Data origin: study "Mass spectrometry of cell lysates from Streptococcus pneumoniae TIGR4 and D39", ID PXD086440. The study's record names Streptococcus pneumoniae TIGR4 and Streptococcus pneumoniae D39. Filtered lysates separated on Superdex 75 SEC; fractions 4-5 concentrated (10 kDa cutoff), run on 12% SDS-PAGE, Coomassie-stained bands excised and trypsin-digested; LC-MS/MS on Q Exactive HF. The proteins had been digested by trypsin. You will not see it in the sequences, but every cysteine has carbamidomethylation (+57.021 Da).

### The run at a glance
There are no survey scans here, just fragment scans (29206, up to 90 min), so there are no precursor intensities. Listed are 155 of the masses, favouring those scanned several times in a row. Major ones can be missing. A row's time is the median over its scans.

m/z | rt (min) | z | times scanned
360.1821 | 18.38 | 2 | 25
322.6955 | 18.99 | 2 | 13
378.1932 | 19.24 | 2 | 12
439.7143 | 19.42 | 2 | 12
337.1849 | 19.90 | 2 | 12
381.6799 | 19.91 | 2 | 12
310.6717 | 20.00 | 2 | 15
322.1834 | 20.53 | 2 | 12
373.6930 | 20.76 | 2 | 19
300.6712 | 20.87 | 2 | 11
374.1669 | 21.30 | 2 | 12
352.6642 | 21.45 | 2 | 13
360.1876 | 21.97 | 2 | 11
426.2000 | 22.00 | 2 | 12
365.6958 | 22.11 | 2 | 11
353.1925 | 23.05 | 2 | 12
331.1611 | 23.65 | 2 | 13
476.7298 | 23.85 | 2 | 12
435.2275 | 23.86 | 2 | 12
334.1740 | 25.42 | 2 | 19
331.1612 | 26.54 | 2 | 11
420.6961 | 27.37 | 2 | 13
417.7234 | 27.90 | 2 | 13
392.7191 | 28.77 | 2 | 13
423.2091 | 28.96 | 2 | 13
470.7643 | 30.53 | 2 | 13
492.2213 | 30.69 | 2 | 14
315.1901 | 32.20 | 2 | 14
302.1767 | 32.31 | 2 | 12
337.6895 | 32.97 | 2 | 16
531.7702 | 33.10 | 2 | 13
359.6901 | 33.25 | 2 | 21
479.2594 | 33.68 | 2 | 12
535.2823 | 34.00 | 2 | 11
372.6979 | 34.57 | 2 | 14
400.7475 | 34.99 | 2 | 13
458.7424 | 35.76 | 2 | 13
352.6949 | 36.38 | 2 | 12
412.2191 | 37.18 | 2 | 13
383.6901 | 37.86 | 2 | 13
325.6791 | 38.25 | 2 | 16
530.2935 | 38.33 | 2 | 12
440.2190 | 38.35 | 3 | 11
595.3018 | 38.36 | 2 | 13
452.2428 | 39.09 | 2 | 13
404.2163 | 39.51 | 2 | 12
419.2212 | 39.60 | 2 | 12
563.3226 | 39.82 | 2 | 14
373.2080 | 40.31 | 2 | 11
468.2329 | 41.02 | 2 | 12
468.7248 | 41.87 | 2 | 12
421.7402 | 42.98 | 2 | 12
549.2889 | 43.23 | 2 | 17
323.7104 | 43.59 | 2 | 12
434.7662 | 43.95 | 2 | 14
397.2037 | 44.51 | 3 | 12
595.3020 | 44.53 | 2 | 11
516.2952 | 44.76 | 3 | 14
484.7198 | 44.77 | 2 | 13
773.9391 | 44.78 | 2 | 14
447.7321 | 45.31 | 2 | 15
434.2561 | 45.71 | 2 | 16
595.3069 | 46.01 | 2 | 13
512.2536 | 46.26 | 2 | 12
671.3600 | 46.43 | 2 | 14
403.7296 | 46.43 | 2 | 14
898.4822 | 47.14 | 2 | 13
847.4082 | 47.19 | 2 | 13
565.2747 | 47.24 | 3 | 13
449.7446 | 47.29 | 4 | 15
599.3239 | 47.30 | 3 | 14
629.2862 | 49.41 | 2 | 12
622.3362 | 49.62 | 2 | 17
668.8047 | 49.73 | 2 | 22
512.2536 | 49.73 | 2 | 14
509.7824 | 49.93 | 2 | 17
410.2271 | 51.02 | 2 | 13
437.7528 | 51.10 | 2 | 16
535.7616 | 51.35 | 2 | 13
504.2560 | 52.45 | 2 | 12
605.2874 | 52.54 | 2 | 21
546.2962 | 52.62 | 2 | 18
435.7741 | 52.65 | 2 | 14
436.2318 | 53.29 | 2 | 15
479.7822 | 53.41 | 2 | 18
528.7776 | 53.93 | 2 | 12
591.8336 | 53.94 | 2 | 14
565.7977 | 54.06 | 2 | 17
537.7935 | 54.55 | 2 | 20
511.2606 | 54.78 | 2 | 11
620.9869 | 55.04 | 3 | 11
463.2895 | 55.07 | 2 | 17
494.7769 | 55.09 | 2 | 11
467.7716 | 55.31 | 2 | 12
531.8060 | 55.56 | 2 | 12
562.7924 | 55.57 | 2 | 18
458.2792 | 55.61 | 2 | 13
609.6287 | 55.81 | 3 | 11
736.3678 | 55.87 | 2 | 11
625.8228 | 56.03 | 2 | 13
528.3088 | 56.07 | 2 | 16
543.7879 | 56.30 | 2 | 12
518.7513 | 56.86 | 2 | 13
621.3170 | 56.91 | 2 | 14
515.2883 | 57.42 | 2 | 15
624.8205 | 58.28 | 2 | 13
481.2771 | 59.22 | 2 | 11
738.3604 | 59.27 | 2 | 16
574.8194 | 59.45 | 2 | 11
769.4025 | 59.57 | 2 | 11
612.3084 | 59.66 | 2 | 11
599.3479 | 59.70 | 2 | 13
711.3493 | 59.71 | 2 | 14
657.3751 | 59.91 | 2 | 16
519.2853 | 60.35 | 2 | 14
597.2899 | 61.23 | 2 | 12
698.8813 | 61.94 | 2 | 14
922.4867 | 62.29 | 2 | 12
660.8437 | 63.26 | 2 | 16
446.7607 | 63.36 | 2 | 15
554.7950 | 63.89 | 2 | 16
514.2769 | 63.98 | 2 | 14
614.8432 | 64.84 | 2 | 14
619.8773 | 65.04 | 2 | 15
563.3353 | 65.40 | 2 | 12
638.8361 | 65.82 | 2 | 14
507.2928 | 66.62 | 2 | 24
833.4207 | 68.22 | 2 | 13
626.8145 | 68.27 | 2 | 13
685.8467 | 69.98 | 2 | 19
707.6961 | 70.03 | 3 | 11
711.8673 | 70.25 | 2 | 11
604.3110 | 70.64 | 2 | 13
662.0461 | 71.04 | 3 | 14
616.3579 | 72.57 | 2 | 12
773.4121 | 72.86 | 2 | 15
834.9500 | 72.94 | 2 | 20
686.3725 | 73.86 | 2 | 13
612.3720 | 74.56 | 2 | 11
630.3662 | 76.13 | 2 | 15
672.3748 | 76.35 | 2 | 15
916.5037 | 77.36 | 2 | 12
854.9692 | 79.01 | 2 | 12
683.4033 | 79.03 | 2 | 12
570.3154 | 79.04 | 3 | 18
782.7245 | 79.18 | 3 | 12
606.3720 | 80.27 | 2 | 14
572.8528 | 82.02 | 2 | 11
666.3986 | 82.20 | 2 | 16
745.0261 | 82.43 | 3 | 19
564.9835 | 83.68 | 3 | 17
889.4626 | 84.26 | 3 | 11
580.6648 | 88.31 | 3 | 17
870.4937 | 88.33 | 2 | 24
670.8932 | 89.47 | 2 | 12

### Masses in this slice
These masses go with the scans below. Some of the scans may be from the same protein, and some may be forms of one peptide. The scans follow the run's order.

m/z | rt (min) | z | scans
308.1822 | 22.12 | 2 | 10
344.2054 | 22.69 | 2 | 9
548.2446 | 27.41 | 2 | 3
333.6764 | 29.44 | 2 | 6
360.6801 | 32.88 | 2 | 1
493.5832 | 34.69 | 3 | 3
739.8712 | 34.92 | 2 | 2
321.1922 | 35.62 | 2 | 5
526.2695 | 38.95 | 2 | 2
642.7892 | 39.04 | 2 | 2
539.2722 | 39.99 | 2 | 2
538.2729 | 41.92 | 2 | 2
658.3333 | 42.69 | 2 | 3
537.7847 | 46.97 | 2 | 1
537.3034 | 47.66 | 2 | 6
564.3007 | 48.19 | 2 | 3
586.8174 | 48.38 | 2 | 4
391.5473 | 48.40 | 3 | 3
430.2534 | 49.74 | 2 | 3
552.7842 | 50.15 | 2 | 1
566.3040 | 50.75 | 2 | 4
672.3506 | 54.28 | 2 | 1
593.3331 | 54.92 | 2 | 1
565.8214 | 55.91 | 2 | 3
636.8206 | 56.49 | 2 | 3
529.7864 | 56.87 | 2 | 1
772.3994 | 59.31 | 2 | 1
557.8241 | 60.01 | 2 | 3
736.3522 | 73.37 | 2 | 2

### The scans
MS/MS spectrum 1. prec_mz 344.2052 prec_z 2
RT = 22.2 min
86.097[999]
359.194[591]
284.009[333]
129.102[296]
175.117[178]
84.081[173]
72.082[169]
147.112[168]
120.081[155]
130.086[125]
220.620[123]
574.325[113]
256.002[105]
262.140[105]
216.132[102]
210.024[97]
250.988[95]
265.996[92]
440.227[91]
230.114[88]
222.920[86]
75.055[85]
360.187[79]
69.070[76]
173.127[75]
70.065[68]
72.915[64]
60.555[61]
Ions assigned: no assignments
Putative peptide: unknown

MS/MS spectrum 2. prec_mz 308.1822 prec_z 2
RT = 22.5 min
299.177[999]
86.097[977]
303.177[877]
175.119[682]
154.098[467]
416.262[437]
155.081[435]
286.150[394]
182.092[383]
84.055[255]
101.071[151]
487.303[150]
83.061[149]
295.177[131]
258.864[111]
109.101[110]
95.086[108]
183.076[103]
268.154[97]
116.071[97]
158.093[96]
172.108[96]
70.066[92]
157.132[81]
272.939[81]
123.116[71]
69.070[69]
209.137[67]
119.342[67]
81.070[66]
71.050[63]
Ions assigned: no assignments
Putative peptide: no reliable match

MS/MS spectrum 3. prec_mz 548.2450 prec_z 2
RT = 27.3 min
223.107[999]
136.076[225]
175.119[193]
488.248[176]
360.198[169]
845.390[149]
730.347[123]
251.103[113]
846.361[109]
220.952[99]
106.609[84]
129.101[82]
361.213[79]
Ions assigned: y1 = 175.119, y3 = 360.198, y4 = 488.248, y6 = 730.347, y7 = 845.390, b2 = 251.103, a2 = 223.107, imm(Y) = 136.076
Putative peptide: SYDNQQGQR
Reliability: 99%
From: Single-stranded DNA-binding protein (ssb, P66854)

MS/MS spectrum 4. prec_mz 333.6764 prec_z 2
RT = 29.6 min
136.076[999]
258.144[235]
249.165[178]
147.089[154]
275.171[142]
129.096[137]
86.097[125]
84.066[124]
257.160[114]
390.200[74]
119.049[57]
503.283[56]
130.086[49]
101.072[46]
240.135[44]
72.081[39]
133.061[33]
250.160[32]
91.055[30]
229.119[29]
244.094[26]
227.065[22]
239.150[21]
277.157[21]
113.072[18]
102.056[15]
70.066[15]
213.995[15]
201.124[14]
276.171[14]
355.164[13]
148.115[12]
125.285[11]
Ions assigned: no assignments
Putative peptide: no confident match

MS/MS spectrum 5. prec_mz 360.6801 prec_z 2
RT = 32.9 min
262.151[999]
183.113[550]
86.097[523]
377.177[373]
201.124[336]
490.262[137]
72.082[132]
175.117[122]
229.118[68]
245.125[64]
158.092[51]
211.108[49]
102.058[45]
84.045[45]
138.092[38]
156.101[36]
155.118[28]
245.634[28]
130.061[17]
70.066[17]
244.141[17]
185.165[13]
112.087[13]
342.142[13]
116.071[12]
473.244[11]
Ions assigned: no assignments
Putative peptide: no reliable match

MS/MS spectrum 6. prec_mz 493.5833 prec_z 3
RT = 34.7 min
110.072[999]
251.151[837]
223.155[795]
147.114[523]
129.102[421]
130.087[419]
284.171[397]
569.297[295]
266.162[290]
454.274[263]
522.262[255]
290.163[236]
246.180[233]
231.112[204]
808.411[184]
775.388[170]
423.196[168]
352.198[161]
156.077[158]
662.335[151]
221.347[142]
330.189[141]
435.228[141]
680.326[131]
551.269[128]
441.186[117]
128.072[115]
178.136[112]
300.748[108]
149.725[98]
Ions assigned: y1 = 147.114, y2 = 284.171, y4 = 454.274, y5 = 569.297, b2 = 251.151, b3 = 352.198, y1-H2O = 129.102, y1-NH3 = 130.087, y2-H2O = 266.162, y6-NH3 = 680.326, y7-NH3 = 808.411, y12-H2O^2 = 662.335, b4-H2O = 435.228, b5-H2O = 522.262, a2 = 223.155, internal-DGIH = 423.196, imm(H) = 110.072
Putative peptide: HITTSNQQDGIHK
Reliability: 99%
From: Cof family protein (SPD_1794, A0A0H2ZP04)

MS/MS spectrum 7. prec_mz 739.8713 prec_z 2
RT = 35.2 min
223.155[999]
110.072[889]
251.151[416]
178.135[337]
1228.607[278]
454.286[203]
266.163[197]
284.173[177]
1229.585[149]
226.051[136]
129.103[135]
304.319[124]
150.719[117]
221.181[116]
Ions assigned: y2 = 284.173, y4 = 454.286, y11 = 1228.607, b2 = 251.151, y1-H2O = 129.103, y2-H2O = 266.163, a2 = 223.155, imm(H) = 110.072
Putative peptide: HITTSNQQDGIHK
Reliability: 90%
From: Cof family protein (SPD_1794, A0A0H2ZP04)

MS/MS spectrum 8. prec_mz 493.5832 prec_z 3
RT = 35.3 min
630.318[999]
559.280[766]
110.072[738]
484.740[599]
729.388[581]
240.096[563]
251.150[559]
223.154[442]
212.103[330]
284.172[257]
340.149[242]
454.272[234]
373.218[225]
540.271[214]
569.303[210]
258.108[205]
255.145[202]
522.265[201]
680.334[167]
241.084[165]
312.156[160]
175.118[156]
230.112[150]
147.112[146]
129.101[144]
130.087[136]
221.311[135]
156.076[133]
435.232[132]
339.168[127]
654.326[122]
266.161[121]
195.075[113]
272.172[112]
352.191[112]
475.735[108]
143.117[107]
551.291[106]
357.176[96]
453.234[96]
The same precursor as scan 6. Shared peaks include that scan's b2, y1, y2, y4 and y5.
Ions assigned: y1 = 147.112, y2 = 284.172, y4 = 454.272, y5 = 569.303, b2 = 251.150, b5 = 540.271, b6 = 654.326, y1-H2O = 129.101, y1-NH3 = 130.087, y2-H2O = 266.161, y5-H2O = 551.291, y6-NH3 = 680.334, b4-H2O = 435.232, b5-H2O = 522.265, a2 = 223.154, imm(H) = 110.072
Putative peptide: HITTSNQQDGIHK
Reliability: 99%
From: Cof family protein (SPD_1794, A0A0H2ZP04)
Looks chimeric with: QEVAGETPR, 2+, precursor 493.75. Ions: y1 = 175.118, b2 = 258.108, y2 = 272.172, b3 = 357.176, y3 = 373.218, y5 = 559.280, y6 = 630.318, y7 = 729.388

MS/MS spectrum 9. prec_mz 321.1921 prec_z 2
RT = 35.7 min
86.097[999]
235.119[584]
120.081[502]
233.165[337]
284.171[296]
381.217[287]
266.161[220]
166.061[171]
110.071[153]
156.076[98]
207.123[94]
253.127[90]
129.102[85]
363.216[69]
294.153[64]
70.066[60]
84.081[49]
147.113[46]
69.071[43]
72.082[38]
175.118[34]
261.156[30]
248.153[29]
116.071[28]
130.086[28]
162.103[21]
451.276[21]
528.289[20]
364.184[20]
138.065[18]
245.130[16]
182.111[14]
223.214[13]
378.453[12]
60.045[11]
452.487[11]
Ions assigned: no assignments
Putative peptide: none found

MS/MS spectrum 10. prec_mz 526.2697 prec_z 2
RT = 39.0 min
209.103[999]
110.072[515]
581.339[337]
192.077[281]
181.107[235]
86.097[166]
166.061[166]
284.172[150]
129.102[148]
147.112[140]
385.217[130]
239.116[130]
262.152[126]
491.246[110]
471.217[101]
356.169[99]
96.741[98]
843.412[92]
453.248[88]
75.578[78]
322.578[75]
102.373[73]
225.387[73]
Ions assigned: y1 = 147.112, y2 = 284.172, y3 = 385.217, y5 = 581.339, b2 = 209.103, b3 = 356.169, y1-H2O = 129.102, a2 = 181.107, imm(H) = 110.072
Putative peptide: AHFDPVTHK
Reliability: 99%
From: Cof family protein (SPD_1794, A0A0H2ZP04)

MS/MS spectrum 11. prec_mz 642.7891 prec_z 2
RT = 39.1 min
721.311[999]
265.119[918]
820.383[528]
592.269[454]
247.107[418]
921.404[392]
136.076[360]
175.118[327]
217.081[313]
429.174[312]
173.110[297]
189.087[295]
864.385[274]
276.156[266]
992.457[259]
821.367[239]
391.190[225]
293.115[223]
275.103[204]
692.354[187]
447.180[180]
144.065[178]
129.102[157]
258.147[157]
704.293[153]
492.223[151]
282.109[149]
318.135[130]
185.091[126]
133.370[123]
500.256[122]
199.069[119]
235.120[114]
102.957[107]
Ions assigned: y1 = 175.118, y3 = 391.190, y5 = 592.269, y6 = 721.311, y7 = 820.383, y9 = 992.457, b2 = 293.115, y6-NH3 = 704.293, b2-H2O = 275.103, b4-H2O = 447.180, a2 = 265.119, internal-SE-CO = 189.087, internal-SE-H2O = 199.069, internal-SE = 217.081, imm(Y) = 136.076
Putative peptide: EYATVENSSER
Reliability: 99%
From: Competence-induced protein Ccs50 (ccs50, A0A0H2URR5)

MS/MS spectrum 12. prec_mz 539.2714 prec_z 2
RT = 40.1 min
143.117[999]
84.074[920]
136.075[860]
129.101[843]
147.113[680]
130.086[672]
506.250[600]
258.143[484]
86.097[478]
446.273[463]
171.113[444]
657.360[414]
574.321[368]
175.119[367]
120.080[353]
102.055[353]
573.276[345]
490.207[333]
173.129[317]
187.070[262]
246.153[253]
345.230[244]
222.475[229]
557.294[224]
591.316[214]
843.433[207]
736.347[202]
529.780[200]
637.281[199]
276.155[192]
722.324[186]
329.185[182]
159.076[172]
Ions assigned: y1 = 175.119, y2 = 246.153, y3 = 345.230, y4 = 446.273, y5 = 574.321, b2 = 171.113, y5-NH3 = 557.294, y8-CH4SO = 843.433, a2 = 143.117, internal-QTV = 329.185, imm(L/I) = 86.097, imm(E) = 102.055
Putative peptide: GLGEM[+15.9949]QTVAR
Reliability: 99%
From: Competence-induced protein Ccs50 (ccs50, A0A0H2URR5)

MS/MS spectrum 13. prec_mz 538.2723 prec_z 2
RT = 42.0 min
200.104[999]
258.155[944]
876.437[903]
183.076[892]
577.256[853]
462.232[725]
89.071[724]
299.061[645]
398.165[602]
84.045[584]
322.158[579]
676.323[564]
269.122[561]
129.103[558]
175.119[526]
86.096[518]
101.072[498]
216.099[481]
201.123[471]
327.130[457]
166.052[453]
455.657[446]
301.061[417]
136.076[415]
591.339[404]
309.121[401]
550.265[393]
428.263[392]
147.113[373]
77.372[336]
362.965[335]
Ions assigned: y1 = 175.119, y4 = 462.232, y5 = 577.256, y6 = 676.323, y8 = 876.437, b2 = 200.104, b2-NH3 = 183.076, b3-H2O = 269.122, imm(E-H2O) = 84.045, imm(L/I) = 86.096, imm(Q) = 101.072
Putative peptide: AQSLVDEASR
Reliability: 99%
From: Penicillin-binding protein 2a (pbp2a, A0A0H2ZMF9)

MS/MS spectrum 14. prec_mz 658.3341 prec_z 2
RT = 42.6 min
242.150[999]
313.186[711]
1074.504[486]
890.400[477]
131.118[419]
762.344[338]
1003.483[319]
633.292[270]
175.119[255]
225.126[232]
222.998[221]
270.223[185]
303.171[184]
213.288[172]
Ions assigned: y1 = 175.119, y5 = 633.292, y6 = 762.344, y7 = 890.400, y8 = 1003.483, y9 = 1074.504, b2 = 242.150, b3 = 313.186, b2-NH3 = 225.126
Putative peptide: LQALQESNEQR
Reliability: 99%
From: Competence-induced protein Ccs50 (ccs50, A0A0H2URR5)

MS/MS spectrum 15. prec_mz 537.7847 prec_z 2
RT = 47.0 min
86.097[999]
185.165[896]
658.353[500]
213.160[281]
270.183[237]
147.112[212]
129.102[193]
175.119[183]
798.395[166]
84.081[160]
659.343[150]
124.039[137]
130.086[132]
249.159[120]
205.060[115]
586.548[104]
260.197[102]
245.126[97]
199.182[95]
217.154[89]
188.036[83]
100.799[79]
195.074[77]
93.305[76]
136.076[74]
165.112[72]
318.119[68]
Ions assigned: y1 = 175.119, y6 = 658.353, b2 = 213.160, b3 = 270.183, a2 = 185.165, imm(L/I) = 86.097
Putative peptide: VIGM[+15.9949]PGDTIR
Reliability: 90%
From: Signal peptidase I (lepB, O07344)

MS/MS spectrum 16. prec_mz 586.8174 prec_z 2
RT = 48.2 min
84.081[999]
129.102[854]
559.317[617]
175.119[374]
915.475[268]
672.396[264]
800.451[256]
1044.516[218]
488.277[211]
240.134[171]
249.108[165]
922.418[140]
Ions assigned: y1 = 175.119, y4 = 488.277, y5 = 559.317, y6 = 672.396, y7 = 800.451, y8 = 915.475, y9 = 1044.516, b2-H2O = 240.134
Putative peptide: KEDQIAALER
Reliability: 99%
From: PTS system, mannose/fructose/sorbose family protein, IID component (SPD_0262, A0A0H2ZQN6)

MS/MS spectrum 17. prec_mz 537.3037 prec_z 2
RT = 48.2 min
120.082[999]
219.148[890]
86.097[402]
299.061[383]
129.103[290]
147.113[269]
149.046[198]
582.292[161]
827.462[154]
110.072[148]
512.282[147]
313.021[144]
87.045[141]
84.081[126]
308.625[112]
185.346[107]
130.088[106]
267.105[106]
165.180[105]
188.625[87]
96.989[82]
Ions assigned: no assignments
Putative peptide: no peptide assigned

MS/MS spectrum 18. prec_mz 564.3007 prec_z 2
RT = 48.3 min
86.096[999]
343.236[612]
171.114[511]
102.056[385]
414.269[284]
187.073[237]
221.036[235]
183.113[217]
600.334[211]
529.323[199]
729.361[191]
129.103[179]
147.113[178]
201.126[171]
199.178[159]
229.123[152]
Ions assigned: y1 = 147.113, y3 = 343.236, y4 = 414.269, y6 = 600.334, b2 = 171.114, y1-H2O = 129.103, internal-GE = 187.073, imm(L/I) = 86.096, imm(E) = 102.056
Putative peptide: LGEVEADAPVK
Reliability: 99%
From: Replication initiation control protein YabA (yabA, Q04KY8)

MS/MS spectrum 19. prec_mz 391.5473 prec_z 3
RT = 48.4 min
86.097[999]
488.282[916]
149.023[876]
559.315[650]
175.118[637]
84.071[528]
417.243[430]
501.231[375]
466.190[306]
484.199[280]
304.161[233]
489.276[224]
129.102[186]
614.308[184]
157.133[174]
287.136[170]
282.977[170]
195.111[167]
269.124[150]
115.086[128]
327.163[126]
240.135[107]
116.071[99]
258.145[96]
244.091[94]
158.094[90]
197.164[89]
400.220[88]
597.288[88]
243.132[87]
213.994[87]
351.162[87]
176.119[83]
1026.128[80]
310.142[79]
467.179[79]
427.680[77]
Same neutral mass as scan 16, in a different charge state and at about the same time. The peaks in common include that scan's y1, y4 and y5.
Ions assigned: y1 = 175.118, y2 = 304.161, y3 = 417.243, y4 = 488.282, y5 = 559.315, b2 = 258.145, b4 = 501.231, b5 = 614.308, y1-NH3 = 158.094, y2-NH3 = 287.136, y3-NH3 = 400.220, b2-H2O = 240.135, b4-NH3 = 484.199, b5-NH3 = 597.288, internal-LE = 243.132, internal-DQ = 244.091, imm(L/I) = 86.097
Putative peptide: KEDQIAALER
Reliability: 99%
From: PTS system, mannose/fructose/sorbose family protein, IID component (SPD_0262, A0A0H2ZQN6)

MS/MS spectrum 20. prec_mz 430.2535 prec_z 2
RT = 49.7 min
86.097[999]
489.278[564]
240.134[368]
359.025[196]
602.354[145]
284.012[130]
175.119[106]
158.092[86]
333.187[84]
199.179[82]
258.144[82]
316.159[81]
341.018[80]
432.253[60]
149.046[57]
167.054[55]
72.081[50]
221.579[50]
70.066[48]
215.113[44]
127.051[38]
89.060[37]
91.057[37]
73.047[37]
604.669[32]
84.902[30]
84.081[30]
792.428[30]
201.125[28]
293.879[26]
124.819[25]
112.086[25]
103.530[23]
Ions assigned: y1 = 175.119, y3 = 333.187, y4 = 432.253, y5 = 489.278, y6 = 602.354, b3 = 258.144, y1-NH3 = 158.092, y2-NH3 = 215.113, y3-NH3 = 316.159, b2-H2O = 127.051, b3-H2O = 240.134, internal-SL = 201.125, imm(V) = 72.081, imm(L/I) = 86.097, imm(R-NH3) = 112.086
Putative peptide: GSLIGVTGR
Reliability: 99%
From: Single-stranded DNA-binding protein (ssb, P66854)

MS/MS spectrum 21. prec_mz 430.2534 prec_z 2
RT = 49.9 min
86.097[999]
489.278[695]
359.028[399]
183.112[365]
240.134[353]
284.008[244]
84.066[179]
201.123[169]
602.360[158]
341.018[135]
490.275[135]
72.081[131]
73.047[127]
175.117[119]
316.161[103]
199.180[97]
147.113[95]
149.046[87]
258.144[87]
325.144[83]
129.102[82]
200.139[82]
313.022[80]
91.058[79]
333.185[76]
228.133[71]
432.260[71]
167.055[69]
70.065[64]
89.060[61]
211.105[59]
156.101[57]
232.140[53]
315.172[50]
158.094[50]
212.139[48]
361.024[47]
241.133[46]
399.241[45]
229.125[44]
Same precursor as scan 20 and at about the same time. Shared peaks include scan 20's b3, y1, y3, y4, y5 and y6.
Ions assigned: y1 = 175.117, y2 = 232.140, y3 = 333.185, y4 = 432.260, y5 = 489.278, y6 = 602.360, b3 = 258.144, y1-NH3 = 158.094, y3-H2O = 315.172, y3-NH3 = 316.161, b3-H2O = 240.134, internal-SL-H2O = 183.112, internal-SL = 201.123, imm(V) = 72.081, imm(L/I) = 86.097
Putative peptide: GSLIGVTGR
Reliability: 99%
From: Single-stranded DNA-binding protein (ssb, P66854)

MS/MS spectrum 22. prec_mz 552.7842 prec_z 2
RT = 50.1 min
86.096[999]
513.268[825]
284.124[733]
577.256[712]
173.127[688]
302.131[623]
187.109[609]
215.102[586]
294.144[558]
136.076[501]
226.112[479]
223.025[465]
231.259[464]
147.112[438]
Ions assigned: y1 = 147.112, y2 = 294.144, y5 = 577.256, b2 = 215.102, b3 = 302.131, b3-H2O = 284.124, a2 = 187.109, imm(L/I) = 86.096
Putative peptide: VDSLLGPEM[+15.9949]K
Reliability: 99%
From: Carbamoyl phosphate synthase large chain (carB, Q04K48)

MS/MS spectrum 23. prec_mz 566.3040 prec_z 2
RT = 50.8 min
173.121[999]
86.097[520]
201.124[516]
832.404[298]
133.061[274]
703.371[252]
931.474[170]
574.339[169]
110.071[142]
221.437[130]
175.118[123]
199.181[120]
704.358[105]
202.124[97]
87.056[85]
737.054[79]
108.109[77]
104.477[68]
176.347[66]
Ions assigned: y1 = 175.118, y5 = 574.339, y6 = 703.371, y7 = 832.404, y8 = 931.474, b2 = 201.124, imm(L/I) = 86.097, imm(N) = 87.056
Putative peptide: SLVEENTALR
Reliability: 99%
From: Replication initiation control protein YabA (yabA, Q04KY8)

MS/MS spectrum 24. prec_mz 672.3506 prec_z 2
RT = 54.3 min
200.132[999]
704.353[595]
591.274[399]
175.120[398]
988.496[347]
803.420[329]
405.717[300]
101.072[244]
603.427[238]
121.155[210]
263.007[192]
Ions assigned: y1 = 175.120, y5 = 591.274, y6 = 704.353, y7 = 803.420, y9 = 988.496
Putative peptide: NLQNAVIATEDR
Reliability: 90%
From: Penicillin-binding protein 2a (pbp2a, A0A0H2ZMF9)

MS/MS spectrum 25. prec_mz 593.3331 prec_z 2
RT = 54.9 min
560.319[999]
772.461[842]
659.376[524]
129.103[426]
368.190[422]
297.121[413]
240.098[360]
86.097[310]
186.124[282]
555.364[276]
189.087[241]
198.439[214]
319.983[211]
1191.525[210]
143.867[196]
Ions assigned: y6 = 560.319, y7 = 659.376, y8 = 772.461, b2-H2O = 240.098, b3-H2O = 297.121, imm(L/I) = 86.097
Putative peptide: EQGVLVGVATGR
Reliability: 90%
From: Cof family protein (SPD_1794, A0A0H2ZP04)

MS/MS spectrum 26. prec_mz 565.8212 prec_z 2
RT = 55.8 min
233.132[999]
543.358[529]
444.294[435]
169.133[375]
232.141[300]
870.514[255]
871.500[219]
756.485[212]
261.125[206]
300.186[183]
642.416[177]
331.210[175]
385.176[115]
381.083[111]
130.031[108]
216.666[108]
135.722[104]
Ions assigned: y2 = 232.141, y3 = 331.210, y4 = 444.294, y5 = 543.358, y7 = 756.485, y8 = 870.514, b2 = 261.125, a2 = 233.132
Putative peptide: M[+15.9949]INNVVLVGR
Reliability: 99%
From: Single-stranded DNA-binding protein (ssb, P66854)

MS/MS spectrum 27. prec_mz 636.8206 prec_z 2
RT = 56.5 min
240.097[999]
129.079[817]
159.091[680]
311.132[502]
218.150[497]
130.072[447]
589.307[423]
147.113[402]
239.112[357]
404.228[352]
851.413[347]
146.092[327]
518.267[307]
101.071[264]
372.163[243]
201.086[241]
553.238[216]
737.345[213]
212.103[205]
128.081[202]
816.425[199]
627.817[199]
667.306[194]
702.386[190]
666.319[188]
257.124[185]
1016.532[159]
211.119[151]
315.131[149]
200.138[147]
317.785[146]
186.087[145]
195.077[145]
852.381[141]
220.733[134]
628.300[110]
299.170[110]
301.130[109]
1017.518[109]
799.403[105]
Ions assigned: y1 = 147.113, y2 = 218.150, y3 = 404.228, y4 = 518.267, y5 = 589.307, y6 = 702.386, y7 = 816.425, y9 = 1016.532, b2 = 257.124, y2-H2O = 200.138, y7-NH3 = 799.403, b2-H2O = 239.112, b2-NH3 = 240.097, b3-NH3 = 311.132, b5-H2O = 553.238, b6-H2O = 666.319, b6-NH3 = 667.306, b7-H2O = 737.345, b8-H2O = 851.413, b8-NH3 = 852.381, a1 = 101.071, prec-H2O^2 = 627.817, prec-NH3^2 = 628.300, internal-AN = 186.087, internal-AE = 201.086, internal-NLA = 299.170, internal-NW = 301.130, internal-AEN = 315.131, internal-ANW = 372.163, imm(W) = 159.091
Putative peptide: QQAENLANWAK
Reliability: 99%
From: Single-stranded DNA-binding protein (ssb, P66854)

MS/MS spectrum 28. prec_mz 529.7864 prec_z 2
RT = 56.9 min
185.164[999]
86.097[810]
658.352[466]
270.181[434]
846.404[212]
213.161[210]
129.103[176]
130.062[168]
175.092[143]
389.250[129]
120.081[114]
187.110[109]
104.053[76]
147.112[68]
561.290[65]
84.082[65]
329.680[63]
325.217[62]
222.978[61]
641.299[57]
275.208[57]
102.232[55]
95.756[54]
Against scan 15, the neutral mass is about 16.00 Da lighter. The peaks in common include scan 15's b2, b3 and y6.
Ions assigned: y3 = 389.250, y5 = 561.290, y6 = 658.352, y6^2 = 329.680, y8 = 846.404, b2 = 213.161, b3 = 270.181, a2 = 185.164, imm(L/I) = 86.097, imm(M) = 104.053
Putative peptide: VIGMPGDTIR
Reliability: 99%
From: Signal peptidase I (lepB, O07344)

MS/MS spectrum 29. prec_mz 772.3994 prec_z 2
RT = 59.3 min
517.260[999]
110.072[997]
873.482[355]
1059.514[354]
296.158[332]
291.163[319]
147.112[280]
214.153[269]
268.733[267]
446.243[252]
Ions assigned: y1 = 147.112, y3 = 291.163, y5 = 517.260, y8 = 873.482, imm(H) = 110.072
Putative peptide: AYIHWDKLPEGSK
Reliability: 90%
From: PTS system, mannose/fructose/sorbose family protein, IID component (SPD_0262, A0A0H2ZQN6)

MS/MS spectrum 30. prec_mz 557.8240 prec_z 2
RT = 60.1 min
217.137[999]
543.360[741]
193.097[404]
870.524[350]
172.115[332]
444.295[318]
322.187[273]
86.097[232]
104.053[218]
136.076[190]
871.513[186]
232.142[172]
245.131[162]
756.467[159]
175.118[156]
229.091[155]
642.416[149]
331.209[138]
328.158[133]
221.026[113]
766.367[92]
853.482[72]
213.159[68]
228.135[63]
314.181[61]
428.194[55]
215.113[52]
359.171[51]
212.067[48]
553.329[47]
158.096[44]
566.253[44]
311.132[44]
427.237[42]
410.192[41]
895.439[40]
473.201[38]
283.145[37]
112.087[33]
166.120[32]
Against scan 26, this peptide measures about 15.99 Da lighter. Recurring here: scan 26's y2, y3, y4, y5, y7 and y8. Moved by the same mass: scan 26's b2 to 245.131.
Ions assigned: y1 = 175.118, y2 = 232.142, y3 = 331.209, y4 = 444.295, y5 = 543.360, y7 = 756.467, y8 = 870.524, b2 = 245.131, b3 = 359.171, y1-NH3 = 158.096, y2-NH3 = 215.113, y3-NH3 = 314.181, y8-NH3 = 853.482, a2 = 217.137, internal-VL = 213.159, internal-IN = 228.135, internal-NN = 229.091, imm(L/I) = 86.097, imm(M) = 104.053, imm(R-NH3) = 112.087
Putative peptide: MINNVVLVGR
Reliability: 99%
From: Single-stranded DNA-binding protein (ssb, P66854)

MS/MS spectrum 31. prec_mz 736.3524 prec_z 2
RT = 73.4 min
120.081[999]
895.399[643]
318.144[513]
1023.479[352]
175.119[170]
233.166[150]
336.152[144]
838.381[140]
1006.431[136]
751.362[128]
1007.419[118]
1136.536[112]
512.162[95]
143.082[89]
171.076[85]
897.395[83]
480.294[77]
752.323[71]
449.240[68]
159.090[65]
Ions assigned: y1 = 175.119, y5 = 751.362, y6 = 838.381, y7 = 895.399, y8 = 1023.479, y9 = 1136.536, b3 = 336.152, b4 = 449.240, y8-NH3 = 1006.431, b2-H2O = 171.076, b3-H2O = 318.144, imm(F) = 120.081, imm(W) = 159.090
Putative peptide: STFLQGSWNFER
Reliability: 99%
From: PTS system, mannose/fructose/sorbose family protein, IID component (SPD_0262, A0A0H2ZQN6)

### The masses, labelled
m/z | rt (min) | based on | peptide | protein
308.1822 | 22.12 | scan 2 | unlabelled | -
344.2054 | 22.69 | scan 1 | unlabelled | -
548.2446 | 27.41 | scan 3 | SYDNQQGQR | ssb
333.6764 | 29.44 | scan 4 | unlabelled | -
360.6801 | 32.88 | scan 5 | unlabelled | -
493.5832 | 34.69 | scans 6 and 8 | HITTSNQQDGIHK | Cof family protein (A0A0H2ZP04)
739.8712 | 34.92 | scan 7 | HITTSNQQDGIHK | Cof family protein (A0A0H2ZP04)
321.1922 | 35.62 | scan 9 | unlabelled | -
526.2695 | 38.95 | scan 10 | AHFDPVTHK | Cof family protein (A0A0H2ZP04)
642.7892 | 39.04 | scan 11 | EYATVENSSER | ccs50
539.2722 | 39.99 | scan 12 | GLGEM[+15.9949]QTVAR | ccs50
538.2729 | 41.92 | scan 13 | AQSLVDEASR | pbp2a
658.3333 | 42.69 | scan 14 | LQALQESNEQR | ccs50
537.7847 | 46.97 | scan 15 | VIGM[+15.9949]PGDTIR | lepB
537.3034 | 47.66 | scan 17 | unlabelled | -
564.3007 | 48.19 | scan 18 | LGEVEADAPVK | yabA
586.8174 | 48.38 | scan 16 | KEDQIAALER | PTS system, mannose/fructose/sorbose family protein, IID component (A0A0H2ZQN6)
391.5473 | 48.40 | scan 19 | KEDQIAALER | PTS system, mannose/fructose/sorbose family protein, IID component (A0A0H2ZQN6)
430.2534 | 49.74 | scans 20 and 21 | GSLIGVTGR | ssb
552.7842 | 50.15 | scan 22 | VDSLLGPEM[+15.9949]K | carB
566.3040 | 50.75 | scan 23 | SLVEENTALR | yabA
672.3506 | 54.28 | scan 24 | NLQNAVIATEDR | pbp2a
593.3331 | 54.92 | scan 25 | EQGVLVGVATGR | Cof family protein (A0A0H2ZP04)
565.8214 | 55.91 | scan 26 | M[+15.9949]INNVVLVGR | ssb
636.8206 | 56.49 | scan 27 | QQAENLANWAK | ssb
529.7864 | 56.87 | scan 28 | VIGMPGDTIR | lepB
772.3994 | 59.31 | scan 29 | AYIHWDKLPEGSK | PTS system, mannose/fructose/sorbose family protein, IID component (A0A0H2ZQN6)
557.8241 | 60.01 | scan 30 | MINNVVLVGR | ssb
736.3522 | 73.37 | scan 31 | STFLQGSWNFER | PTS system, mannose/fructose/sorbose family protein, IID component (A0A0H2ZQN6)

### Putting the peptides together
- Scans 3, 20, 21, 26, 27 and 30: 4 peptides of Single-stranded DNA-binding protein (ssb, P66854). These scans cover residues 1-10, 56-66, 68-76 and 81-89 of its 156 residues.
- Scans 6, 7, 8, 10 and 25: 3 peptides of Cof family protein (SPD_1794, A0A0H2ZP04). These scans cover residues 34-45, 259-271 and 417-425 of its 462 residues.
- Scans 11, 12 and 14: 3 peptides of Competence-induced protein Ccs50 (ccs50, A0A0H2URR5). These scans cover residues 104-114, 151-160 and 199-209 of its 418 residues.
- Scans 13 and 24: 2 peptides of Penicillin-binding protein 2a (pbp2a, A0A0H2ZMF9). These scans cover residues 122-133 and 699-708 of its 731 residues.
- Scans 16, 19, 29 and 31: 3 peptides of PTS system, mannose/fructose/sorbose family protein, IID component (SPD_0262, A0A0H2ZQN6). These scans cover residues 19-30, 51-60 and 218-230 of its 303 residues.
- Scans 18 and 23: 2 peptides of Replication initiation control protein YabA (yabA, Q04KY8). These scans cover residues 33-42 and 52-62 of its 105 residues.